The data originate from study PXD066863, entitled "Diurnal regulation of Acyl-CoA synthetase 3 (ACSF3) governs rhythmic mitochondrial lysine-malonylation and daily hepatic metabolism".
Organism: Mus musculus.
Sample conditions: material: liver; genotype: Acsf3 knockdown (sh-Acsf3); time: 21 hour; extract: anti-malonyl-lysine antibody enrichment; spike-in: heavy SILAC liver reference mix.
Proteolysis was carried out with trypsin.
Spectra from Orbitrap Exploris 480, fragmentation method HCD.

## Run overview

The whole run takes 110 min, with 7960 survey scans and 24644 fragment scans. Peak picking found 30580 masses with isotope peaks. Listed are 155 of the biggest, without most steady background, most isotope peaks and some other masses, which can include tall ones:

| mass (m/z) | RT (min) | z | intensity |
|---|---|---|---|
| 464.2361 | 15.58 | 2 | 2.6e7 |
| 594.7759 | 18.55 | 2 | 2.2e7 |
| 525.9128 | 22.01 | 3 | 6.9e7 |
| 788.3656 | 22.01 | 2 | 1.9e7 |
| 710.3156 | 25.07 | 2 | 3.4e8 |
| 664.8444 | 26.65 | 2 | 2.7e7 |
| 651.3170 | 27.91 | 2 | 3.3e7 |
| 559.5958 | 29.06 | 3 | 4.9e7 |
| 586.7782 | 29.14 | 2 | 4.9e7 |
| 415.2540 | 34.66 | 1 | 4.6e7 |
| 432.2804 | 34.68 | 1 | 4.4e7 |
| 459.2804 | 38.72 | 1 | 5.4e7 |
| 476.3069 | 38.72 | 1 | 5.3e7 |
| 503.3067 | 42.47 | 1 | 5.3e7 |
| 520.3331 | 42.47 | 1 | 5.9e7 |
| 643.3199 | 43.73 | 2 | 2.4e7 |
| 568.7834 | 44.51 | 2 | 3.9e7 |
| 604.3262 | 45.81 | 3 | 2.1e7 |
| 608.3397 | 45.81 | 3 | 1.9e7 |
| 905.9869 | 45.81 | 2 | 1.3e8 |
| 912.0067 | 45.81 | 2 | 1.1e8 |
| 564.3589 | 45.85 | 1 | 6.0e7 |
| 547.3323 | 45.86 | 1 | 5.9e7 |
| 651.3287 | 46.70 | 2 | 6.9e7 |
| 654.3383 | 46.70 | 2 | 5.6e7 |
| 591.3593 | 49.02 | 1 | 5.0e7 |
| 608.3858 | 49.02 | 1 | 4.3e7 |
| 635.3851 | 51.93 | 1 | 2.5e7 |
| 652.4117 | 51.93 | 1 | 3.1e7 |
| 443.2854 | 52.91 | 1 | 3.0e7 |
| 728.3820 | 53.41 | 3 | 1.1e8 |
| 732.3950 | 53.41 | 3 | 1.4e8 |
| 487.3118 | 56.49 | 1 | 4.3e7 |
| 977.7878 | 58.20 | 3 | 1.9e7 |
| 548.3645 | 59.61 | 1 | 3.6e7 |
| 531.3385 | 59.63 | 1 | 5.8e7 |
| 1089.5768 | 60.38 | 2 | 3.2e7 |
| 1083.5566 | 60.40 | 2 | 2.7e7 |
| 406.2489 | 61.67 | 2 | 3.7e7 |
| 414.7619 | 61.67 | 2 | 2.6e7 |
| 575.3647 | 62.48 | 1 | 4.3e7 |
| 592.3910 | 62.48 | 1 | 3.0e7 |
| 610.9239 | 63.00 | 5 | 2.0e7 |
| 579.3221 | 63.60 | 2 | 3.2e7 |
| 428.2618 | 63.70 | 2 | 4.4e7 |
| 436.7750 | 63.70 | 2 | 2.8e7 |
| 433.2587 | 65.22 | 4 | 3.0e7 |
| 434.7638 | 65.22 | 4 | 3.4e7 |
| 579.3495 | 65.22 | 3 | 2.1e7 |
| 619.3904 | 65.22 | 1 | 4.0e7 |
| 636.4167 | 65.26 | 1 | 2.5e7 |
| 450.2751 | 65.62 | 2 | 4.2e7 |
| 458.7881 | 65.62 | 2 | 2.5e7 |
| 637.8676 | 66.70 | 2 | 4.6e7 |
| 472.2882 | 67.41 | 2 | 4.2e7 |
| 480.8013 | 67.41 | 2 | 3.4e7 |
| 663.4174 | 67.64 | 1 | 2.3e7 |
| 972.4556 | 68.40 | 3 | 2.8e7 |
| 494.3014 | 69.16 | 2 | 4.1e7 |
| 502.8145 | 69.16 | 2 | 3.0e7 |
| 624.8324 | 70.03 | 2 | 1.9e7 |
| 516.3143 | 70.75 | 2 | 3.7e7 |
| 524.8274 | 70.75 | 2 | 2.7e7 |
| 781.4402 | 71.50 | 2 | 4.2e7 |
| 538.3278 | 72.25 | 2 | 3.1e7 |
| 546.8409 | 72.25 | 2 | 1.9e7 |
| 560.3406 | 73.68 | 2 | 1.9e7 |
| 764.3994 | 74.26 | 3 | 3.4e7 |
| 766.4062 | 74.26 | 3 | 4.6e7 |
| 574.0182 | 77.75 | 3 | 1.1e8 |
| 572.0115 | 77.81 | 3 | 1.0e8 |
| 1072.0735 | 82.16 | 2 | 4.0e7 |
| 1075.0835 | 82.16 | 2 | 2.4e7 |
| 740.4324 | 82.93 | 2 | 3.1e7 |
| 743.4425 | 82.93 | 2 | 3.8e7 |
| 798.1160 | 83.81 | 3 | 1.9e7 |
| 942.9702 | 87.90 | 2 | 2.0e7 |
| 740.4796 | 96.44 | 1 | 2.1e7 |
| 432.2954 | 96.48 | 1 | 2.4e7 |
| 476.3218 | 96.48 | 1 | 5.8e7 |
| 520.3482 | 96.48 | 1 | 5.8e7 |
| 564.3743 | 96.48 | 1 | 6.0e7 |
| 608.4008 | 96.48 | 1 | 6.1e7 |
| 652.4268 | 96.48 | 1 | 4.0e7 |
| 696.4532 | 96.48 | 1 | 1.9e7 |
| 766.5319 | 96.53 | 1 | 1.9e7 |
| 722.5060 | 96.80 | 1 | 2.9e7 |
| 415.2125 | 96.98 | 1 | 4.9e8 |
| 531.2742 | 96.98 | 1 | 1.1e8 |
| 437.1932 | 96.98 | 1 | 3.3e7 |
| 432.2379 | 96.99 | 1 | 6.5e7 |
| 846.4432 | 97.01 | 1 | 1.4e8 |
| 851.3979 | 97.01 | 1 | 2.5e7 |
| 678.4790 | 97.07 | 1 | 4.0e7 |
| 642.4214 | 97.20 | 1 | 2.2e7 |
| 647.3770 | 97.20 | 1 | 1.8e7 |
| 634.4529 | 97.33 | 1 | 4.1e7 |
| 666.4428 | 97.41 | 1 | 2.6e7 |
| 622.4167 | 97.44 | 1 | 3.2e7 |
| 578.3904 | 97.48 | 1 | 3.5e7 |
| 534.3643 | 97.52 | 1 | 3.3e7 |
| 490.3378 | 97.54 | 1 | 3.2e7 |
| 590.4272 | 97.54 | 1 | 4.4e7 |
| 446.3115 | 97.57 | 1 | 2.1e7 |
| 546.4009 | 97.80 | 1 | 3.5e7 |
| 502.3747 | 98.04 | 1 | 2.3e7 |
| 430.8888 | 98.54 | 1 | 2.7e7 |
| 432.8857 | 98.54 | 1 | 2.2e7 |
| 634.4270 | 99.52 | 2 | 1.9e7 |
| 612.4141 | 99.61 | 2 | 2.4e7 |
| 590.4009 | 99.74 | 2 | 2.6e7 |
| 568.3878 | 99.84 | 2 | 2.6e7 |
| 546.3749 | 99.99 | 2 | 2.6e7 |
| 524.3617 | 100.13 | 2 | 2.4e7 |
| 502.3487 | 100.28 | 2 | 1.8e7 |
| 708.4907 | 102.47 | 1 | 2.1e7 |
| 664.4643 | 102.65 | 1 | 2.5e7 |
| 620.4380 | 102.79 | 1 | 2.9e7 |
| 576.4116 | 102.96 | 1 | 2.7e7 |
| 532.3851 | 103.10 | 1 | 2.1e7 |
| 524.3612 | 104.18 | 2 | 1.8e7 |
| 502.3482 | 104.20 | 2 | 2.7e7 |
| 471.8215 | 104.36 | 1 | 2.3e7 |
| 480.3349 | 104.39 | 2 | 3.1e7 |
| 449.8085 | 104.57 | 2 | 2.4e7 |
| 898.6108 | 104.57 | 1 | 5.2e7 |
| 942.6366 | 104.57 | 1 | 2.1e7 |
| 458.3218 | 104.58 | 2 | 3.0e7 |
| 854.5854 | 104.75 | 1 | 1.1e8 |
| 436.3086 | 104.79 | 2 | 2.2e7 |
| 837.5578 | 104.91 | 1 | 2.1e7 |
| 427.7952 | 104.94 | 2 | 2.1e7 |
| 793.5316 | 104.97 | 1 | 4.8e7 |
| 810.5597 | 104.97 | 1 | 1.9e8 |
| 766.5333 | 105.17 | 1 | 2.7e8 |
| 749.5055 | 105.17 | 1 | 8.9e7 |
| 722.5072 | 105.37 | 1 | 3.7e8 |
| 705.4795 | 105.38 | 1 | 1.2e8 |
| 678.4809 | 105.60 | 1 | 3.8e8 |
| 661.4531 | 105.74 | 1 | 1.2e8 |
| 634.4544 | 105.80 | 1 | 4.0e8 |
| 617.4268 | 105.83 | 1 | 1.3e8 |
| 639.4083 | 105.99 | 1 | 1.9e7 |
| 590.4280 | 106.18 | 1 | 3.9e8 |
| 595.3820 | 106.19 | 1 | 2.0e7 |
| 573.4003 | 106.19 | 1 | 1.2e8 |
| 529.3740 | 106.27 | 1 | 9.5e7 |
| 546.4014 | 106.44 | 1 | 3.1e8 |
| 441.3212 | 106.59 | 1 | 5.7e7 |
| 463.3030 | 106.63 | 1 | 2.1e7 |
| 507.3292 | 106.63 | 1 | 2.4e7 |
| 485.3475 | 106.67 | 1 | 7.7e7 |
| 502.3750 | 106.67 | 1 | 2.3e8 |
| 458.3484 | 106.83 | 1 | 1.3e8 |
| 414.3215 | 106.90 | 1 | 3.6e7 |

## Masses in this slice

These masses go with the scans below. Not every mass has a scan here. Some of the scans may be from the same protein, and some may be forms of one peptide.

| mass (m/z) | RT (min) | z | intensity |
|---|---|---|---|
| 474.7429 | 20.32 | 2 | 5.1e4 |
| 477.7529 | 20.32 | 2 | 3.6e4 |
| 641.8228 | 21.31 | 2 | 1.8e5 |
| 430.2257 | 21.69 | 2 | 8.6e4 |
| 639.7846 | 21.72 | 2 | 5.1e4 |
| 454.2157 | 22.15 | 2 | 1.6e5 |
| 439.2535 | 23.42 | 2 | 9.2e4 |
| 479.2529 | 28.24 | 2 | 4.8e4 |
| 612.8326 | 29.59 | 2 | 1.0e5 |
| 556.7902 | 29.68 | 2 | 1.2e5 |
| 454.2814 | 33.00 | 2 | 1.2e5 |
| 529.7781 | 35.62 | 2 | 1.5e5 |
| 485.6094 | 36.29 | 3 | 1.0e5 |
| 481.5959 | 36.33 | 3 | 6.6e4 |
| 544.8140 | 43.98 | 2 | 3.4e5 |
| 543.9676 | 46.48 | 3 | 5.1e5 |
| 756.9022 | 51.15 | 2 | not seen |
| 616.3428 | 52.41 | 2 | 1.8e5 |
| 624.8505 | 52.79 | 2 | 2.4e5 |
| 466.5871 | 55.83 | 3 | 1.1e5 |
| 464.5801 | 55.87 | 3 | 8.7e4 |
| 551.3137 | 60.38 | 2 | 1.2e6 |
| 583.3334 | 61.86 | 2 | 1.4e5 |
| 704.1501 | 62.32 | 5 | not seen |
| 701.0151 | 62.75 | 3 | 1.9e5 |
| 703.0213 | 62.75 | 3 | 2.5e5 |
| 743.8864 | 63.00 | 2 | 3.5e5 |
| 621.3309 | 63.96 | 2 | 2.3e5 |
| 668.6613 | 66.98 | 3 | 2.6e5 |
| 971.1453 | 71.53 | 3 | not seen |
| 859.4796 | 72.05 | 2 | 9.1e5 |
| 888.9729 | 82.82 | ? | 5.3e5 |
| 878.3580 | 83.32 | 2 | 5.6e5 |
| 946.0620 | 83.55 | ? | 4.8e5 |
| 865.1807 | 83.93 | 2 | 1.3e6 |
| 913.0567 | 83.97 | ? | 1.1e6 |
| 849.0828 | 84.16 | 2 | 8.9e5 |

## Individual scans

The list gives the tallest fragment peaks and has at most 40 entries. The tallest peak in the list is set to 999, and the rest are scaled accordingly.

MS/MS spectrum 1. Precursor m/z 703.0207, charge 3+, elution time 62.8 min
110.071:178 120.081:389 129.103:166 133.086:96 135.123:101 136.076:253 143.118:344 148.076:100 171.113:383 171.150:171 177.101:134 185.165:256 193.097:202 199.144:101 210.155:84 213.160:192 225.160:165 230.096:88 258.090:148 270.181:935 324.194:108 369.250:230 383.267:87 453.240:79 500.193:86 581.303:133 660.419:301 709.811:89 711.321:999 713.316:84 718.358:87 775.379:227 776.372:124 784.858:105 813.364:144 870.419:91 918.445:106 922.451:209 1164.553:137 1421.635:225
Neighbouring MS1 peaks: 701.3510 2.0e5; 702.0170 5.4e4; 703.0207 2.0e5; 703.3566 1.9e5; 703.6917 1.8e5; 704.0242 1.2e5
Possible identities:
- GLVVLGFPC[Carbamidomethyl]NQFGHQENGK[Label:13C(6)] | 99%
From: Glutathione peroxidase 1 (Gpx1, P11352)
Matched peaks:
711.321 y12 2+
270.181 b3
120.081 F immonium
171.113 b2
143.118 a2
185.165 int. LV-CO
369.250 b4
775.379 y7
1421.635 y12
922.451 y8
213.160 int. LV
110.071 H immonium
171.150 int. VV-CO
258.090 int. PC[Carbamidomethyl]
813.364 y14 2+
1164.553 y10
581.303 y5
324.194 y3
784.858 y13 2+
199.144 int. VV
135.123 y1-H2O
230.096 int. PC[Carbamidomethyl]-CO
718.358 y6
500.193 int. PC[Carbamidomethyl]NQ
210.155 y2
453.240 y4

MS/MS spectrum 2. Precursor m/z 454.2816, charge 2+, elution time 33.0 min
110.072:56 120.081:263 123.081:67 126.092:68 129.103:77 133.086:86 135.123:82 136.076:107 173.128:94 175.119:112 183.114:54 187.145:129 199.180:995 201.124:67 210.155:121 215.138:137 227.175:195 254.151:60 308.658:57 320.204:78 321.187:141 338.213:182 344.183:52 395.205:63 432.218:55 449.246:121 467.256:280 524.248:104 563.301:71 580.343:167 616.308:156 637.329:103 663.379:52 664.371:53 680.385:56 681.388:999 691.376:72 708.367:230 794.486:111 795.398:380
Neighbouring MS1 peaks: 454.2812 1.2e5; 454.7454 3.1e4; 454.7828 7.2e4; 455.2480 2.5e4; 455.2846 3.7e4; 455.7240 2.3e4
Possible identities:
- LITLEQGK[Label:13C(6)] | 99%
From: Methylmalonate-semialdehyde/malonate-semialdehyde dehydrogenase [acylating], mitochondrial (Aldh6a1, Q9EQ20)
Matched peaks:
681.388 y6
199.180 a2
467.256 y4
227.175 b2
338.213 y3
580.343 y5
321.187 y3-NH3
215.138 int. IT
187.145 int. IT-CO
449.246 y4-H2O
210.155 y2
135.123 y1-H2O
320.204 y3-H2O
663.379 y6-H2O
344.183 int. TLE

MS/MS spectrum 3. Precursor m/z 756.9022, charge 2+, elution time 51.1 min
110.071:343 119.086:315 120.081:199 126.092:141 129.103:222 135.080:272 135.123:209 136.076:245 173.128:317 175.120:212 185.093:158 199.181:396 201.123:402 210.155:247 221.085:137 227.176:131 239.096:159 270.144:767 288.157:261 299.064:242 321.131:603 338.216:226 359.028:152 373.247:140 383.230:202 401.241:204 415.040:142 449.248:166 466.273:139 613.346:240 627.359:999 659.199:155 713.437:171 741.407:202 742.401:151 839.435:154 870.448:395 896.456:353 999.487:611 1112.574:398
Possible identities:
- ISSLLEEQFQQGK[Label:13C(6)] | 99%
From: Small ribosomal subunit protein eS8 (Rps8, P62242)
Matched peaks:
270.144 b3-H2O
999.487 y8
201.123 b2
1112.574 y9
199.181 int. LL-CO
870.448 y7
173.128 a2
288.157 b3
210.155 y2
613.346 y5
338.216 y3
135.123 y1-H2O
401.241 b4
741.407 y6
383.230 b4-H2O
120.081 F immonium
449.248 y4-NH3
373.247 a4
466.273 y4
227.176 int. LL

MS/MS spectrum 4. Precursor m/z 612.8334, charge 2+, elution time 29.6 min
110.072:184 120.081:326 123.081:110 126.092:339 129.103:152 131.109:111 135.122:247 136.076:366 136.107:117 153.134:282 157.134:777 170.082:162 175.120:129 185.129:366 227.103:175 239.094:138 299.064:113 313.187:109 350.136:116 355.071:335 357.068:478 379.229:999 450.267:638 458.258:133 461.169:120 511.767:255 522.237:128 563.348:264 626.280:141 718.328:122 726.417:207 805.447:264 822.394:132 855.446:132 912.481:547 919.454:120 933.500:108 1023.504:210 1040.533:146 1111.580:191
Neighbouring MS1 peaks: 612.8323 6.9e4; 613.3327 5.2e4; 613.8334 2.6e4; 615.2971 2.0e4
Possible identities:
- LAQGEYIAPEK[Label:13C(6)] | 99%
From: Long-chain-fatty-acid--CoA ligase 1 (Acsl1, P41216) (or a close relative)
Matched peaks:
379.229 y3
157.134 a2
450.267 y4
912.481 y8
185.129 b2
136.076 Y immonium
153.134 y1
563.348 y5
511.767 y9-H2O 2+
135.122 y1-H2O
1023.504 y9-NH3
726.417 y6
1111.580 y10
227.103 int. PE
1040.533 y9
855.446 y7
136.107 y1-NH3
350.136 int. GEY
313.187 b3

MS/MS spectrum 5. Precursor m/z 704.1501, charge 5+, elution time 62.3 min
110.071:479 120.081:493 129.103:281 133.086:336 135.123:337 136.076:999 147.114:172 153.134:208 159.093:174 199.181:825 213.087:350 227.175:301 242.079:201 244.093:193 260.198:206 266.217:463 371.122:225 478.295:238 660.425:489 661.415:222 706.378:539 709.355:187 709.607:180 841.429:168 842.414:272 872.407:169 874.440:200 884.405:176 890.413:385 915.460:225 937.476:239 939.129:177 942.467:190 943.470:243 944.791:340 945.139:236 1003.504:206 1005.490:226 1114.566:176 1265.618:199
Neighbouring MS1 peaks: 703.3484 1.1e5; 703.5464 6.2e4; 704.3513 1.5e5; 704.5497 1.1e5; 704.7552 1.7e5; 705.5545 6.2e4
Possible identities:
- LLQDSGAPDGTLNIIHGQHDAVNFIC[Carbamidomethyl]DHPDIK[Label:13C(6)] | 60%
- another sequence or form | 40%
From: Methylmalonate-semialdehyde/malonate-semialdehyde dehydrogenase [acylating], mitochondrial (Aldh6a1, Q9EQ20), if the peptide is right
Matched peaks:
199.181 a2
120.081 F immonium
110.071 H immonium
266.217 y2
890.413 y7
944.791 y25 3+
135.123 y1-H2O
227.175 b2
478.295 y4
153.134 y1
1003.504 y8
1265.618 b13-NH3
709.355 y12-NH3 2+
872.407 y7-H2O

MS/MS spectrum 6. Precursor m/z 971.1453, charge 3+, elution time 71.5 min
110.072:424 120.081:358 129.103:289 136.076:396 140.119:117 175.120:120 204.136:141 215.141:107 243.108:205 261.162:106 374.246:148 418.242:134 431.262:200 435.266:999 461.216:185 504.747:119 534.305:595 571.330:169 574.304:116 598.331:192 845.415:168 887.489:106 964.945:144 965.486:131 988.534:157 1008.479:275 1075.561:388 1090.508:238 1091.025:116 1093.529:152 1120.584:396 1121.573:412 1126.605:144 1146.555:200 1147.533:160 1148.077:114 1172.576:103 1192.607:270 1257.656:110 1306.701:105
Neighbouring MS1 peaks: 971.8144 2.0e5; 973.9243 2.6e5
Possible identities:
- YREPEK[Malonyl]YIALDGDSLSTEDLVNLGK | 60%
- another sequence or form | 40%
From: Histidine ammonia-lyase (Hal, P35492), if the peptide is right
Matched peaks:
136.076 Y immonium
1075.561 y10
129.103 y1-H2O
431.262 y4
1147.533 b8-H2O
988.534 y9
204.136 y2
965.486 parent-NH3 3+
1257.656 y12-H2O
887.489 y8

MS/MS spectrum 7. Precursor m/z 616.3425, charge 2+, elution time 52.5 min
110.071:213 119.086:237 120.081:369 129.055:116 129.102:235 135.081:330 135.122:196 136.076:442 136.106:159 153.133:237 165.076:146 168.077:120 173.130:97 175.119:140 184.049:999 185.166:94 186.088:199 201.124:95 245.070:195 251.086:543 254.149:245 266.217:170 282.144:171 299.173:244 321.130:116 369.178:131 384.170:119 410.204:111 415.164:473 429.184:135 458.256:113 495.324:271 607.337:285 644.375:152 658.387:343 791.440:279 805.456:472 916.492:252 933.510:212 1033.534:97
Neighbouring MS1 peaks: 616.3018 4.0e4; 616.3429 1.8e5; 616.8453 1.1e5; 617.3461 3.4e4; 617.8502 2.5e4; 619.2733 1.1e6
Possible identities:
- QGIQFYTQLK[Label:13C(6)] | 99%
From: Methylmalonate-semialdehyde/malonate-semialdehyde dehydrogenase [acylating], mitochondrial (Aldh6a1, Q9EQ20)
Matched peaks:
805.456 y6
136.076 Y immonium
120.081 F immonium
658.387 y5
607.337 parent-H2O 2+
495.324 y4
916.492 y7-NH3
299.173 b3
153.133 y1
933.510 y7
186.088 b2
135.122 y1-H2O
282.144 b3-NH3
266.217 y2
136.106 y1-NH3
168.077 b2-H2O
458.256 y7-H2O 2+
410.204 b4-NH3

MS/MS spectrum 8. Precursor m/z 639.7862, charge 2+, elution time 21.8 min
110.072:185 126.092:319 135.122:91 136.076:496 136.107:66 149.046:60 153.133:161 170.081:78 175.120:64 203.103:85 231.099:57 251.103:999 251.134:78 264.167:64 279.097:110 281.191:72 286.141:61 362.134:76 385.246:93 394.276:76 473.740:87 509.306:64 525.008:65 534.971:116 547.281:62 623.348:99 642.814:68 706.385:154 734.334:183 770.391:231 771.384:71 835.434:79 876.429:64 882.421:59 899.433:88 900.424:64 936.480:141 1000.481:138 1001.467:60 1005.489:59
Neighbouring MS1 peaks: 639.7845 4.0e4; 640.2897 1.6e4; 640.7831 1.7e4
Possible identities:
- DYTEM[Oxidation]NDLQK[Label:13C(6)] | 99%
From: Glutathione peroxidase 1 (Gpx1, P11352)
Matched peaks:
251.103 a2
136.076 Y immonium
770.391 y6
153.133 y1
706.385 y6-CH4SO
936.480 y8-CH4SO
1000.481 y8
279.097 b2
623.348 y5
135.122 y1-H2O
899.433 y7
203.103 int. TE-CO
394.276 y3
362.134 b3-H2O
281.191 y2
136.107 y1-NH3
509.306 y4
264.167 y2-NH3
231.099 int. TE

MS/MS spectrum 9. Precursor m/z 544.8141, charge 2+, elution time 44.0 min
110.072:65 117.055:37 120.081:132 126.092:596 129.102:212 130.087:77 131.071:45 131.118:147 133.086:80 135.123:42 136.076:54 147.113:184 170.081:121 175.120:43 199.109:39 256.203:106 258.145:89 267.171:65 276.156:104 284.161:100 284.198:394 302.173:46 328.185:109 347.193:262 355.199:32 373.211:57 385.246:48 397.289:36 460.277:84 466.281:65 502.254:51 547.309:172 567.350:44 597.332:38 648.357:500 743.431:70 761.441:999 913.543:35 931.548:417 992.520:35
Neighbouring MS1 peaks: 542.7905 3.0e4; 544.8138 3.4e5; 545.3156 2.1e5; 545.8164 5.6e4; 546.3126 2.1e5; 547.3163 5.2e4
Possible identities:
- IK[Malonyl]LTSIAEK | 99%
From: Histidine ammonia-lyase (Hal, P35492)
Matched peaks:
761.441 y7
648.357 y6
347.193 y3
129.102 y1-H2O
147.113 y1
547.309 y5
328.185 b2
276.156 y2
284.161 int. LTS-H2O
258.145 y2-H2O
460.277 y4
130.087 y1-NH3
743.431 y7-H2O
373.211 int. TSIA
302.173 int. LTS

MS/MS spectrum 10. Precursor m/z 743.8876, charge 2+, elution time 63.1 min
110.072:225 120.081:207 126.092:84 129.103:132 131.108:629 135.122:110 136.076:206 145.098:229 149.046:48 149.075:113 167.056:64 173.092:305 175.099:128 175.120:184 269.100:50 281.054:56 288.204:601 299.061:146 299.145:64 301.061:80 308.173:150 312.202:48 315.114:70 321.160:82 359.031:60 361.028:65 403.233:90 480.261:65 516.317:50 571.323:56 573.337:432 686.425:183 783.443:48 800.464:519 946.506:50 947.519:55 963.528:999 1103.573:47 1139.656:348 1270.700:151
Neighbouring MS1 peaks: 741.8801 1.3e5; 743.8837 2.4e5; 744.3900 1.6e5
Possible identities: none found

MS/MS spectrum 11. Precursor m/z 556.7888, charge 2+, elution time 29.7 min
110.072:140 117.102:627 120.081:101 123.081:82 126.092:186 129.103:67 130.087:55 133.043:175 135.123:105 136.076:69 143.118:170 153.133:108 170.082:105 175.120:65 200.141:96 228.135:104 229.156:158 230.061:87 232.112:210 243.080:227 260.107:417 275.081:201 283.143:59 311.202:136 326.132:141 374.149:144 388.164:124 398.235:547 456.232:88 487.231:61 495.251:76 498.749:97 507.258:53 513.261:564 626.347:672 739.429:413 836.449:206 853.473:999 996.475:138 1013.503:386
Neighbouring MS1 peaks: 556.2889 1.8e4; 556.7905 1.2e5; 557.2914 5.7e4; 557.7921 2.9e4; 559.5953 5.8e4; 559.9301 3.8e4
Possible identities:
- VC[Carbamidomethyl]NLIDSGTK[Label:13C(6)] | 99%
From: Methylmalonate-semialdehyde/malonate-semialdehyde dehydrogenase [acylating], mitochondrial (Aldh6a1, Q9EQ20)
Matched peaks:
853.473 y8
626.347 y6
513.261 y5
398.235 y4
260.107 b2
739.429 y7
1013.503 y9
232.112 a2
836.449 y8-NH3
275.081 int. C[Carbamidomethyl]N
133.043 C(cam) immonium
374.149 b3
996.475 y9-NH3
311.202 y3
388.164 int. C[Carbamidomethyl]NL
153.133 y1
135.123 y1-H2O
228.135 int. NL
200.141 int. NL-CO
495.251 y5-H2O
487.231 b4
507.258 y9 2+

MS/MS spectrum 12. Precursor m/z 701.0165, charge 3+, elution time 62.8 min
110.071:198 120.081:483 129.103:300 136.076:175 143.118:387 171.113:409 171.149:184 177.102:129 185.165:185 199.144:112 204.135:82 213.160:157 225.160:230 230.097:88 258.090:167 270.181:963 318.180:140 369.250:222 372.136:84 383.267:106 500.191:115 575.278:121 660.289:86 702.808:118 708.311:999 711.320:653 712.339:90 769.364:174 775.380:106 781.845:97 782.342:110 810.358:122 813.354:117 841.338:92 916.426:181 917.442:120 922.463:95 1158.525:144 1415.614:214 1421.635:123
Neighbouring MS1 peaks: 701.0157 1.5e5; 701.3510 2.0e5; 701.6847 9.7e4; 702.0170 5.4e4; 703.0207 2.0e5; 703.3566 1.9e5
Compared with scan 1, the neutral mass is about 6.01 Da lighter. Recurring here: scan 1's b2, b3 and b4. Shifted by that mass: that scan's y3 to 318.180, y5 to 575.278, y6 to 712.339, y7 to 769.364, y8 to 916.426.
Possible identities:
- GLVVLGFPC[Carbamidomethyl]NQFGHQENGK | 99%
From: Glutathione peroxidase 1 (Gpx1, P11352)
Matched peaks:
708.311 y12 2+
270.181 b3
120.081 F immonium
171.113 b2
143.118 a2
129.103 y1-H2O
369.250 b4
1415.614 y12
110.071 H immonium
185.165 int. LV-CO
171.149 int. VV-CO
916.426 y8
769.364 y7
258.090 int. PC[Carbamidomethyl]
213.160 int. LV
1158.525 y10
318.180 y3
810.358 y14 2+
575.278 y5
500.191 int. PC[Carbamidomethyl]NQ
199.144 int. VV
782.342 y13 2+ 13C
781.845 y13 2+
712.339 y6
230.097 int. PC[Carbamidomethyl]-CO
372.136 int. PC[Carbamidomethyl]N
204.135 y2

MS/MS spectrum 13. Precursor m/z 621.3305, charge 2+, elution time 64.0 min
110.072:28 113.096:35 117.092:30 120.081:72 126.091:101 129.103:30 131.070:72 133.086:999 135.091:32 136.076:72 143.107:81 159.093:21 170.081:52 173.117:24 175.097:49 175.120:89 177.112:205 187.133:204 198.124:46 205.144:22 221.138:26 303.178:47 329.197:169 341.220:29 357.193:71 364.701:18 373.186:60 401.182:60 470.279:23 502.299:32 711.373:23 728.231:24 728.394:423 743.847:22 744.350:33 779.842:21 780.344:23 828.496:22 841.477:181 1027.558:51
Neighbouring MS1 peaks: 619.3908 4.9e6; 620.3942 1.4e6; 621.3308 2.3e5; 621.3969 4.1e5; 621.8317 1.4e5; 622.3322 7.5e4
Possible identities:
- K[Malonyl]WLPELVDR | 99%
From: Methylmalonate-semialdehyde/malonate-semialdehyde dehydrogenase [acylating], mitochondrial (Aldh6a1, Q9EQ20)
Matched peaks:
728.394 y6
841.477 y7
175.120 y1
401.182 b2
373.186 a2
1027.558 y8
502.299 y4
711.373 y6-NH3
159.093 W immonium
364.701 y6 2+

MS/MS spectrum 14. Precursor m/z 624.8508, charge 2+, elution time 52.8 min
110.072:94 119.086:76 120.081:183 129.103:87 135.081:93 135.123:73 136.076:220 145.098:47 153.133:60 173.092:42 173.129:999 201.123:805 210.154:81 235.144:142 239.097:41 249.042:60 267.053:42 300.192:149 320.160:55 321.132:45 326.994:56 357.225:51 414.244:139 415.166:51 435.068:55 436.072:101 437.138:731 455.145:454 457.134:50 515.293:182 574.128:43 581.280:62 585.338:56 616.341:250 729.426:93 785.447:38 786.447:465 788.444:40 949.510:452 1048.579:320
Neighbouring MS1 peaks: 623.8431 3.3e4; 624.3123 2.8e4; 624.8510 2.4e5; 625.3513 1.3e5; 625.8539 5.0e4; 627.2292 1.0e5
Possible identities:
- TVVYGITTGFGK[Label:13C(6)] | 99%
From: Histidine ammonia-lyase (Hal, P35492)
Matched peaks:
173.129 a2
201.123 b2
786.447 y8
949.510 y9
1048.579 y10
616.341 y6
136.076 Y immonium
120.081 F immonium
515.293 y5
300.192 b3
414.244 y4
729.426 y7
210.154 y2
135.123 y1-H2O
153.133 y1
320.160 int. VYG
357.225 y3

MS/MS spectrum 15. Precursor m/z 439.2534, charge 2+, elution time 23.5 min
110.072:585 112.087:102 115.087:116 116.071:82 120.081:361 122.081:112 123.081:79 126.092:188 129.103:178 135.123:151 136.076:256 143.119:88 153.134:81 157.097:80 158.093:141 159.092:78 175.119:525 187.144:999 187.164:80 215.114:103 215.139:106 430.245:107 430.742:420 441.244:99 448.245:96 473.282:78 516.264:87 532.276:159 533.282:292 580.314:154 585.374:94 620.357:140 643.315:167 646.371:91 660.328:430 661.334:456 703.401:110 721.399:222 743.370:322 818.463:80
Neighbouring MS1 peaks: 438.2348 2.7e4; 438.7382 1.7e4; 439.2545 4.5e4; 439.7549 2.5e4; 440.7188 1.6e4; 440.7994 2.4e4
Possible identities:
- RTFGAIGR | 95%
From: Pancreatic triacylglycerol lipase (Pnlip, Q6P8U6)
Matched peaks:
175.119 y1
430.742 parent-NH3 2+
120.081 F immonium
533.282 b5
721.399 y7
158.093 y1-NH3
620.357 y6
703.401 b7
430.245 parent-H2O 2+
215.114 y2-NH3
112.087 R-NH3 immonium
646.371 b6
516.264 b5-NH3
473.282 y5

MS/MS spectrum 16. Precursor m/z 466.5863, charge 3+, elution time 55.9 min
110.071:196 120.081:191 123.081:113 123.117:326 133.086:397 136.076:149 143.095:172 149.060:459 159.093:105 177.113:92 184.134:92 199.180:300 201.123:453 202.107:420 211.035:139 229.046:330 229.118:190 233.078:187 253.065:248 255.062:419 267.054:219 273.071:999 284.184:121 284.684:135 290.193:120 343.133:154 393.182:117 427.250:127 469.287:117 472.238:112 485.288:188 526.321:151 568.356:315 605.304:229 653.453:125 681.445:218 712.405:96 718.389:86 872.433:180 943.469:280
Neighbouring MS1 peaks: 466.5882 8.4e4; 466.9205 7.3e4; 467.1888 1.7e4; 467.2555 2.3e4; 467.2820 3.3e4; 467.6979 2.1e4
Possible identities:
- ILDIAC[Carbamidomethyl]WVHHK[Label:13C(6)] | 85%
- another sequence or form | 15%
From: Cathepsin D (Ctsd, P18242)
Matched peaks:
199.180 a2
943.469 y7
110.071 H immonium
872.433 b7
526.321 b5
427.250 y3
290.193 y2
472.238 y7 2+
159.093 W immonium
712.405 y5

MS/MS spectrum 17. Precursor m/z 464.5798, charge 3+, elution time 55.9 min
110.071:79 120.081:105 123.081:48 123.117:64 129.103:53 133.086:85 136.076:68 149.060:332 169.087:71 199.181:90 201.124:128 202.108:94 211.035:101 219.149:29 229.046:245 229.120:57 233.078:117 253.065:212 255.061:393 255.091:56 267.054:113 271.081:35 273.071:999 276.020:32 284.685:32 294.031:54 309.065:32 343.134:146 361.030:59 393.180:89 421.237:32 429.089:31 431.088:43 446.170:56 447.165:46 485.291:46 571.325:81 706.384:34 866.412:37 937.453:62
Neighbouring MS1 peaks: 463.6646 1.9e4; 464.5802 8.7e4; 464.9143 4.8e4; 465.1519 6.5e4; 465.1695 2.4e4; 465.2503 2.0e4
Against scan 16, this peptide measures about 6.02 Da lighter. Moved by the same mass: scan 16's y3 to 421.237, y5 to 706.384, y7 to 937.453.
Possible identities:
- ILDIAC[Carbamidomethyl]WVHHK | 90%
From: Cathepsin D (Ctsd, P18242)
Matched peaks:
199.181 a2
110.071 H immonium
937.453 y7
129.103 y1-H2O
866.412 y6
706.384 y5
421.237 y3

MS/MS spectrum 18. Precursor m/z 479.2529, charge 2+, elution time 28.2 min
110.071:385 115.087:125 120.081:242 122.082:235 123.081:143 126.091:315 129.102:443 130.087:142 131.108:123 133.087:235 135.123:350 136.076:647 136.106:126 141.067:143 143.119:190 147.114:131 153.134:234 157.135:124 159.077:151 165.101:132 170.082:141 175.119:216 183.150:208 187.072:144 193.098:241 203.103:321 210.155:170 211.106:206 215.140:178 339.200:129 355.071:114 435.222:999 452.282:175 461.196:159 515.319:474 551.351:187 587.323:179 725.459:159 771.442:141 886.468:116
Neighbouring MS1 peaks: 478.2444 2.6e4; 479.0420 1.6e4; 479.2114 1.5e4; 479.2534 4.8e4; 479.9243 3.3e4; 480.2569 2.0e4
Possible identities:
- ADGYVLEGK[Label:13C(6)] | 99%
From: Small ribosomal subunit protein eS8 (Rps8, P62242)
Matched peaks:
435.222 y8-NH3 2+
136.076 Y immonium
135.123 y1-H2O
153.134 y1
551.351 y5
452.282 y4
210.155 y2
159.077 a2
187.072 b2
771.442 y7
339.200 y3
136.106 y1-NH3
886.468 y8

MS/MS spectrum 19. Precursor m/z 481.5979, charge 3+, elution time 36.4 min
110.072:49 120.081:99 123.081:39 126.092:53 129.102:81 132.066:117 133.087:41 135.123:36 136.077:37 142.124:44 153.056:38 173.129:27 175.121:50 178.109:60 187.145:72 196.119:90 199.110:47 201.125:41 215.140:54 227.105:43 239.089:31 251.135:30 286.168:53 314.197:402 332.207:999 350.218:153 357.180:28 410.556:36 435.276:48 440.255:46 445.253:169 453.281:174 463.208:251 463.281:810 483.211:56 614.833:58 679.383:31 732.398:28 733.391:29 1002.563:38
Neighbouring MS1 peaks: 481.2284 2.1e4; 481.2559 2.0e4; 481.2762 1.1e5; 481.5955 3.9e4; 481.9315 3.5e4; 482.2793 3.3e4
Possible identities:
- LTPEEEEILNKK | 60%
- another sequence or form | 40%
From: Small ribosomal subunit protein eS8 (Rps8, P62242), if the peptide is right
Matched peaks:
129.102 y1-H2O
187.145 a2
614.833 y10 2+
215.140 b2
1002.563 y8

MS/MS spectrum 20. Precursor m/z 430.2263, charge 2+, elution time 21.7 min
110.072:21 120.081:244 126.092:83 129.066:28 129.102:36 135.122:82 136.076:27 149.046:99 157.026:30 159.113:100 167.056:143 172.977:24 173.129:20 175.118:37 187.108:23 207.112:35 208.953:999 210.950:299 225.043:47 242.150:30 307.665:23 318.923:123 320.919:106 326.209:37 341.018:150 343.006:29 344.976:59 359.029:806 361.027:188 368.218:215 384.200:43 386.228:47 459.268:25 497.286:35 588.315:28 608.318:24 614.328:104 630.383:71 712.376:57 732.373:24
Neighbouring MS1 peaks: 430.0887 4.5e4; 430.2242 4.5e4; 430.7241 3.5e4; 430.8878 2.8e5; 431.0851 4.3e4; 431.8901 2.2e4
Possible identities:
- FSQIC[Carbamidomethyl]AK[Label:13C(6)] | 70%
- another sequence or form | 30%
From: ATP synthase F(1) complex subunit epsilon, mitochondrial (Atp5f1e, P56382), if the peptide is right
Matched peaks:
120.081 F immonium
135.122 y1-H2O
712.376 y6
384.200 y3
497.286 y4
207.112 a2
608.318 y5-NH3

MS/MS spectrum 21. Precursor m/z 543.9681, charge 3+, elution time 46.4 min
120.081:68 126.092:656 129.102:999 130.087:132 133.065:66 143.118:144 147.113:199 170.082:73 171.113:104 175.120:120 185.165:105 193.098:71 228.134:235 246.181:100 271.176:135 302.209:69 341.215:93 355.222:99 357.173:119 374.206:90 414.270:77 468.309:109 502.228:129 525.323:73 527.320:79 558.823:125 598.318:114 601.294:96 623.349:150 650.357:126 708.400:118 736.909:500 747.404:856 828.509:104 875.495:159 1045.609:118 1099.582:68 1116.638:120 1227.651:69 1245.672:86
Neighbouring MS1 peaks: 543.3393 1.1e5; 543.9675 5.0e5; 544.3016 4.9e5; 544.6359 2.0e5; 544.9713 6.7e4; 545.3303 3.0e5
Possible identities:
- LGK[Malonyl]EAGLKPFEQVK | 99%
From: Long-chain-fatty-acid--CoA ligase 1 (Acsl1, P41216)
Matched peaks:
129.102 y1-H2O
747.404 y6
147.113 y1
875.495 y7
623.349 y11 2+
143.118 a2
130.087 y1-NH3
502.228 int. PFEQ
650.357 y5
558.823 y10 2+
1116.638 y10
1045.609 y9
171.113 b2
246.181 y2
601.294 int. PFEQV
374.206 y6 2+
1245.672 y11
1227.651 y11-H2O
120.081 F immonium

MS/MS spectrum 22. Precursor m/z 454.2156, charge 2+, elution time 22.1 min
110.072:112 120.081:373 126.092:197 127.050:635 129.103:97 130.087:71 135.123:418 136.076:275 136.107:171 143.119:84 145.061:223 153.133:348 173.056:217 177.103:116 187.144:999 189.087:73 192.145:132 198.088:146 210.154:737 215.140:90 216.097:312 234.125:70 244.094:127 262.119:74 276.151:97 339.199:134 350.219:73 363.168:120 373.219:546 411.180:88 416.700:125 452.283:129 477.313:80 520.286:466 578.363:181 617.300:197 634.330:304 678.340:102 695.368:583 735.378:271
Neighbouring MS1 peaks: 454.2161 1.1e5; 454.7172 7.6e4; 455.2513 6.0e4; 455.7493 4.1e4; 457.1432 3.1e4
Possible identities:
- GDTNFYGK[Label:13C(6)] | 99%
From: Methylmalonate-semialdehyde/malonate-semialdehyde dehydrogenase [acylating], mitochondrial (Aldh6a1, Q9EQ20)
Matched peaks:
210.154 y2
373.219 y3
520.286 y4
135.123 y1-H2O
120.081 F immonium
153.133 y1
216.097 int. TN
634.330 y5
136.076 Y immonium
735.378 y6
145.061 a2
173.056 b2
617.300 y5-NH3
136.107 y1-NH3
198.088 int. TN-H2O
192.145 y2-H2O
416.700 y7-H2O 2+
363.168 int. TNF
262.119 int. NF
234.125 int. NF-CO

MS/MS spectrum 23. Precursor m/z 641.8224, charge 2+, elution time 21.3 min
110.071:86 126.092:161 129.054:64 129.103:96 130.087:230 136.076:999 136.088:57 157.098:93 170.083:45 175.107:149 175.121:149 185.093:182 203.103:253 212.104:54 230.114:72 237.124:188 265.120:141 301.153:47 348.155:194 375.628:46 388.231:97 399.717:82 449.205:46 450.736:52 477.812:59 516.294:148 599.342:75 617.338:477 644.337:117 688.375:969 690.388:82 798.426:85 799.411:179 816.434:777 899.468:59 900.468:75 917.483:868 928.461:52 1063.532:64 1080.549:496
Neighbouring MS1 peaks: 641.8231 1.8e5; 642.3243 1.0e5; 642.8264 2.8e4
Possible identities:
- TTYTQATQNVR | 99%
From: Pancreatic triacylglycerol lipase (Pnlip, Q6P8U6)
Matched peaks:
136.076 Y immonium
688.375 y6
917.483 y8
816.434 y7
1080.549 y9
617.338 y5
203.103 b2
348.155 b3-H2O
237.124 int. TY-CO
185.093 b2-H2O
799.411 y7-NH3
175.121 y1
175.107 a2
516.294 y4
265.120 int. TY
388.231 y3
798.426 y7-H2O
399.717 y7-H2O 2+
230.114 int. TQ
899.468 y8-H2O
212.104 int. TQ-H2O
450.736 y8-NH3 2+
301.153 int. TQA
449.205 b4-H2O

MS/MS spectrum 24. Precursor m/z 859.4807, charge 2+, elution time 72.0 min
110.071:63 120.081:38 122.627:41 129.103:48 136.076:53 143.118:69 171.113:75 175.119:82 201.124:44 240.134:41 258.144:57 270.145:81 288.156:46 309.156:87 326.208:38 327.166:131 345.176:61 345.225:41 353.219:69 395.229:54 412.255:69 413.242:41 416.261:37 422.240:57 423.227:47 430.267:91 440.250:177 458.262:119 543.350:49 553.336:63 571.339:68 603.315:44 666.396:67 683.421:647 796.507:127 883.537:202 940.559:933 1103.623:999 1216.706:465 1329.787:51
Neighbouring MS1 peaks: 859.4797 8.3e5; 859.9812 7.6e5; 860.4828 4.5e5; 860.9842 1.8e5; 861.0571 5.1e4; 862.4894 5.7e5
Possible identities:
- GLSSLLYGSIPK[Malonyl]AAVR | 99%
From: Tricarboxylate transport protein, mitochondrial (Slc25a1, Q8JZU2)
Matched peaks:
440.250 b5-H2O
327.166 b4-H2O
458.262 b5
430.267 a5
175.119 y1
171.113 b2
143.118 a2
571.339 b6
553.336 b6-H2O
345.176 b4
258.144 b3
136.076 Y immonium
543.350 a6
345.225 y3
240.134 b3-H2O
416.261 y4

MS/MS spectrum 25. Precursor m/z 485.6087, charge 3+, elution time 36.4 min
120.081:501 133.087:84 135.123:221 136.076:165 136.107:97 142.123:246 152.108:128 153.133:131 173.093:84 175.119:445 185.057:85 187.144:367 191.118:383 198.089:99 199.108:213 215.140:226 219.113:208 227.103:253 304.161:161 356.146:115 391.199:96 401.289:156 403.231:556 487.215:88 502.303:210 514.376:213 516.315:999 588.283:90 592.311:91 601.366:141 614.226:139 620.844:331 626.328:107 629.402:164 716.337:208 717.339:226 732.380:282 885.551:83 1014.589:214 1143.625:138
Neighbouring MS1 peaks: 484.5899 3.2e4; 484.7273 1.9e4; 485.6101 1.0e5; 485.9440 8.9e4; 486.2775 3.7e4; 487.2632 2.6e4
Possible identities:
- LTPEEEEILNK[Label:13C(6)]K[Label:13C(6)] | 99%
From: Small ribosomal subunit protein eS8 (Rps8, P62242)
Matched peaks:
187.144 a2
620.844 y10 2+
215.140 b2
135.123 y1-H2O
1014.589 y8
514.376 y4
401.289 y3
1143.625 y9
153.133 y1
356.146 int. PEE
136.107 y1-NH3
885.551 y7

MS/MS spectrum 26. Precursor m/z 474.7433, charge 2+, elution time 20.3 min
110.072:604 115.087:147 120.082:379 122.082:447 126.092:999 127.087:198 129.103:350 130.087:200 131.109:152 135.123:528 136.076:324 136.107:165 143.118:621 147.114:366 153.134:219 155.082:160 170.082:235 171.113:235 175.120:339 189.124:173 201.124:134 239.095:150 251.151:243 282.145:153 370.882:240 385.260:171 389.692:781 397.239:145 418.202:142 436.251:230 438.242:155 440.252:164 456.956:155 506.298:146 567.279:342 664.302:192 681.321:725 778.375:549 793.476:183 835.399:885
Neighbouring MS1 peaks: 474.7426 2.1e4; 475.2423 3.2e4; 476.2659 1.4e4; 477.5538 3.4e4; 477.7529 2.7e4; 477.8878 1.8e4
Possible identities:
- LGPNEQYK | 99%
From: Cytochrome c oxidase subunit NDUFA4 (Ndufa4, Q62425)
Matched peaks:
835.399 y7
389.692 y6 2+
681.321 y5
143.118 a2
778.375 y6
147.114 y1
129.103 y1-H2O
567.279 y4
136.076 Y immonium
171.113 b2
130.087 y1-NH3
127.087 int. GP-CO
664.302 y5-NH3
155.082 int. GP
418.202 y7 2+

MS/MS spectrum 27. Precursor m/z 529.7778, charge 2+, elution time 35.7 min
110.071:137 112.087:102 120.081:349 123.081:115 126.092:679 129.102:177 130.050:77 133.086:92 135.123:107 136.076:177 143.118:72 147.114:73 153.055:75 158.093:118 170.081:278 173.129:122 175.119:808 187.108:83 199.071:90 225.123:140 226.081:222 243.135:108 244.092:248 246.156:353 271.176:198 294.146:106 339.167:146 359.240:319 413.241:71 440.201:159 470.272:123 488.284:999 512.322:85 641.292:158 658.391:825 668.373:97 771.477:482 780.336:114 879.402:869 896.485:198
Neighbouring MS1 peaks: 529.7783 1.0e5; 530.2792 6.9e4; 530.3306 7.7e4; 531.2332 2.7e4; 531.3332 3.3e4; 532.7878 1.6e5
Possible identities:
- ENLK[Malonyl]EIAR | 99%
From: Methylmalonate-semialdehyde/malonate-semialdehyde dehydrogenase [acylating], mitochondrial (Aldh6a1, Q9EQ20)
Matched peaks:
488.284 y4
175.119 y1
246.156 y2
359.240 y3
244.092 b2
226.081 b2-H2O
339.167 b3-H2O
470.272 y4-H2O
158.093 y1-NH3
112.087 R-NH3 immonium

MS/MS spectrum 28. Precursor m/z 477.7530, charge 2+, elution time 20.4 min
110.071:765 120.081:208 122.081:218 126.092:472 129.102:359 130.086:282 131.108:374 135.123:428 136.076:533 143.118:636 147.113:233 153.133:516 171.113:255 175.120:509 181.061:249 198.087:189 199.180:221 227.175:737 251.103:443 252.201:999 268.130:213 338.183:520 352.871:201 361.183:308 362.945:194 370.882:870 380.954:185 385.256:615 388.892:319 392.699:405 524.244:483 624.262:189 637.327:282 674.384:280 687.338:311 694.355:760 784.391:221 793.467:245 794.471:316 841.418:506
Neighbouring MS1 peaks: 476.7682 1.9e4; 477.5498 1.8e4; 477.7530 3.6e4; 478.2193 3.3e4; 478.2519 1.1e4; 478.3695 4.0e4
Compared with scan 26, the neutral mass is about 6.02 Da heavier. Shared peaks include scan 26's b2. Moved by the same mass, divided by the ion's charge: that scan's y1 to 153.133, y5 to 687.338, y6 to 784.391, y6 2+ to 392.699, y7 to 841.418.
Possible identities:
- LGPNEQYK[Label:13C(6)] | 99%
From: Cytochrome c oxidase subunit NDUFA4 (Ndufa4, Q62425)
Matched peaks:
143.118 a2
136.076 Y immonium
153.133 y1
841.418 y7
135.123 y1-H2O
392.699 y6 2+
687.338 y5
171.113 b2
784.391 y6

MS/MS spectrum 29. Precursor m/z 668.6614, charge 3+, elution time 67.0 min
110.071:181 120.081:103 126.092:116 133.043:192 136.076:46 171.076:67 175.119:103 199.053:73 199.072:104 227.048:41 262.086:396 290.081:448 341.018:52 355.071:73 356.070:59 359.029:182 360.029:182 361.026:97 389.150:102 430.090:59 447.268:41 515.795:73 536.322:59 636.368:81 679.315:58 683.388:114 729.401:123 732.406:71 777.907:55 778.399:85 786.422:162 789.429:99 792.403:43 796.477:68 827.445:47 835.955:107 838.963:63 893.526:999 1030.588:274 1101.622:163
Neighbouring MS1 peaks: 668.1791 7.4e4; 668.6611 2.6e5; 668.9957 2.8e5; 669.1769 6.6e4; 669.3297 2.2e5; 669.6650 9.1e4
Possible identities:
- C[Carbamidomethyl]EVNGEK[Malonyl]AHPLFTFLR | 99%
From: Glutathione peroxidase 1 (Gpx1, P11352)
Matched peaks:
893.526 y7
290.081 b2
262.086 a2
1030.588 y8
133.043 a1
110.071 H immonium
1101.622 y9
683.388 y5
175.119 y1
120.081 F immonium
389.150 b3
515.795 y8 2+
796.477 y6
536.322 y4
447.268 y7 2+

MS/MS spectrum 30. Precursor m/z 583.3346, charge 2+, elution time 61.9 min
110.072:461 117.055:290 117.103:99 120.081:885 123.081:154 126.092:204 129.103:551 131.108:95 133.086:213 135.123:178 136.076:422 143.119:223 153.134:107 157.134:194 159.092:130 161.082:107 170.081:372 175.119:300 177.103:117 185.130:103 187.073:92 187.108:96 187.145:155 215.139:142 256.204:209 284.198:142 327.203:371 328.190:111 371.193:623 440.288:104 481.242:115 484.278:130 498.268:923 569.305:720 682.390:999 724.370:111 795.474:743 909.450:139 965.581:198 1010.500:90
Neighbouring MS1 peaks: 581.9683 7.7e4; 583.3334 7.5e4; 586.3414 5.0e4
Possible identities: not identified

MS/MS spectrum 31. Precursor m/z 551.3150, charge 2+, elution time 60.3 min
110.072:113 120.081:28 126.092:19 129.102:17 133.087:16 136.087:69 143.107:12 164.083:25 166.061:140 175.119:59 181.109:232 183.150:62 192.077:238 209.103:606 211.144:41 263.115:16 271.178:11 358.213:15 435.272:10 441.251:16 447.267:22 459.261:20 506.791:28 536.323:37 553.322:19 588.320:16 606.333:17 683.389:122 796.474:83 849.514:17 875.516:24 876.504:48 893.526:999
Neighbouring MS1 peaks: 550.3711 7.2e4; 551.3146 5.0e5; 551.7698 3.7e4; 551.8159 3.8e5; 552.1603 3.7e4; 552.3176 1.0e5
Relative to scan 29, this peptide measures about 902.35 Da lighter. Shared peaks include scan 29's y1, y4, y5, y6, y7 and y7 2+.
Possible identities:
- AHPLFTFLR | 99%
From: Glutathione peroxidase 1 (Gpx1, P11352)
Matched peaks:
893.526 y7
209.103 b2
181.109 a2
683.389 y5
110.072 H immonium
796.474 y6
183.150 int. PL-CO
175.119 y1
876.504 y7-NH3
211.144 int. PL
536.323 y4
506.791 y8-H2O 2+
120.081 F immonium
875.516 y7-H2O
447.267 y7 2+
459.261 int. PLFT
606.333 int. PLFTF
358.213 int. PLF
271.178 y2-NH3
435.272 y3

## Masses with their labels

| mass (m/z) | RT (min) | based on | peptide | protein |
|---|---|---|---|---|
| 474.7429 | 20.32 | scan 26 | LGPNEQYK | Ndufa4 |
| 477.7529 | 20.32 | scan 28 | LGPNEQYK[Label:13C(6)] | Ndufa4 |
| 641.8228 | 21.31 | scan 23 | TTYTQATQNVR | Pnlip |
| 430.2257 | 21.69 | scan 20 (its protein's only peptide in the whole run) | FSQIC[Carbamidomethyl]AK[Label:13C(6)] (uncertain) | Atp5f1e, if the peptide is right (rests on one peptide) |
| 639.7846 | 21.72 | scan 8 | DYTEM[Oxidation]NDLQK[Label:13C(6)] | Gpx1 |
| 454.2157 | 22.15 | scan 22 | GDTNFYGK[Label:13C(6)] | Aldh6a1 |
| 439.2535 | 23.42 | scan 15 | RTFGAIGR | Pnlip |
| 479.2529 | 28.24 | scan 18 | ADGYVLEGK[Label:13C(6)] | Rps8 |
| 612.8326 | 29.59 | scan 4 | LAQGEYIAPEK[Label:13C(6)] | Acsl1 (or a close relative) |
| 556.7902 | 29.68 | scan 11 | VC[Carbamidomethyl]NLIDSGTK[Label:13C(6)] | Aldh6a1 |
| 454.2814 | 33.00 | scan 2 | LITLEQGK[Label:13C(6)] | Aldh6a1 |
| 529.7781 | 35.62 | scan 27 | ENLK[Malonyl]EIAR | Aldh6a1 |
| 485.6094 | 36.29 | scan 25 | LTPEEEEILNK[Label:13C(6)]K[Label:13C(6)] | Rps8 |
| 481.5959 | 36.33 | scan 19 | LTPEEEEILNKK (uncertain) | Rps8, if the peptide is right |
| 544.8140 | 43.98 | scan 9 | IK[Malonyl]LTSIAEK | Hal |
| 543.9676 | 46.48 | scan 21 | LGK[Malonyl]EAGLKPFEQVK | Acsl1 |
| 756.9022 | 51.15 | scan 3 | ISSLLEEQFQQGK[Label:13C(6)] | Rps8 |
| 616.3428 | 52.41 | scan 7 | QGIQFYTQLK[Label:13C(6)] | Aldh6a1 |
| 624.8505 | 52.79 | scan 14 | TVVYGITTGFGK[Label:13C(6)] | Hal |
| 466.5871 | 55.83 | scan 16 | ILDIAC[Carbamidomethyl]WVHHK[Label:13C(6)] | Ctsd |
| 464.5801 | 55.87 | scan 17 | ILDIAC[Carbamidomethyl]WVHHK | Ctsd |
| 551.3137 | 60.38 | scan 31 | AHPLFTFLR | Gpx1 |
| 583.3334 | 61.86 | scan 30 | not assigned | - |
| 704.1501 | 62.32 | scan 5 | LLQDSGAPDGTLNIIHGQHDAVNFIC[Carbamidomethyl]DHPDIK[Label:13C(6)] (uncertain) | Aldh6a1, if the peptide is right |
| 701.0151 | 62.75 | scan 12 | GLVVLGFPC[Carbamidomethyl]NQFGHQENGK | Gpx1 |
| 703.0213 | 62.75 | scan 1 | GLVVLGFPC[Carbamidomethyl]NQFGHQENGK[Label:13C(6)] | Gpx1 |
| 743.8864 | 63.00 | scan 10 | not assigned | - |
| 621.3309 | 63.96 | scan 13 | K[Malonyl]WLPELVDR | Aldh6a1 |
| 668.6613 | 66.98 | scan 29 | C[Carbamidomethyl]EVNGEK[Malonyl]AHPLFTFLR | Gpx1 |
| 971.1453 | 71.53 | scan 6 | YREPEK[Malonyl]YIALDGDSLSTEDLVNLGK (uncertain) | Hal, if the peptide is right |
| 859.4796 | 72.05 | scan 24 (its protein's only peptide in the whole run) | GLSSLLYGSIPK[Malonyl]AAVR | Slc25a1 (rests on one peptide) |
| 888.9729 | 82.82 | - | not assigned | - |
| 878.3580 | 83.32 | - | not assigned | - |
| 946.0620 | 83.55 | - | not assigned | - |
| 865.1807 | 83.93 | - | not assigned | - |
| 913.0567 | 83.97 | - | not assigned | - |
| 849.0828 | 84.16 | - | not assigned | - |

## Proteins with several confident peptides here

- Scans 1, 8, 12, 29 and 31: 4 peptides of Glutathione peroxidase 1 (Gpx1, P11352). These scans cover residues 53-62, 68-86 and 113-128 of its 201 residues.
- Scans 2, 7, 11, 13, 22 and 27: 6 peptides of Methylmalonate-semialdehyde/malonate-semialdehyde dehydrogenase [acylating], mitochondrial (Aldh6a1, Q9EQ20). These scans cover residues 114-129, 331-339, 367-376 and 493-510 of its 535 residues. Scan 5 may belong here too.
- Scans 3, 18 and 25: 3 peptides of Small ribosomal subunit protein eS8 (Rps8, P62242). These scans cover residues 129-140, 158-170 and 185-193 of its 208 residues. Scan 19 may belong here too.
- Scans 4 and 21: 2 peptides of Long-chain-fatty-acid--CoA ligase 1 (Acsl1, P41216). These scans cover residues 563-573 and 642-655 of its 699 residues. 1 of the peptides could also come from a close relative.
- Scans 9 and 14: 2 peptides of Histidine ammonia-lyase (Hal, P35492). These scans cover residues 136-144 and 161-172 of its 657 residues. Scan 6 may belong here too.
- Scans 15 and 23: 2 peptides of Pancreatic triacylglycerol lipase (Pnlip, Q6P8U6). These scans cover residues 129-139 and 181-188 of its 465 residues.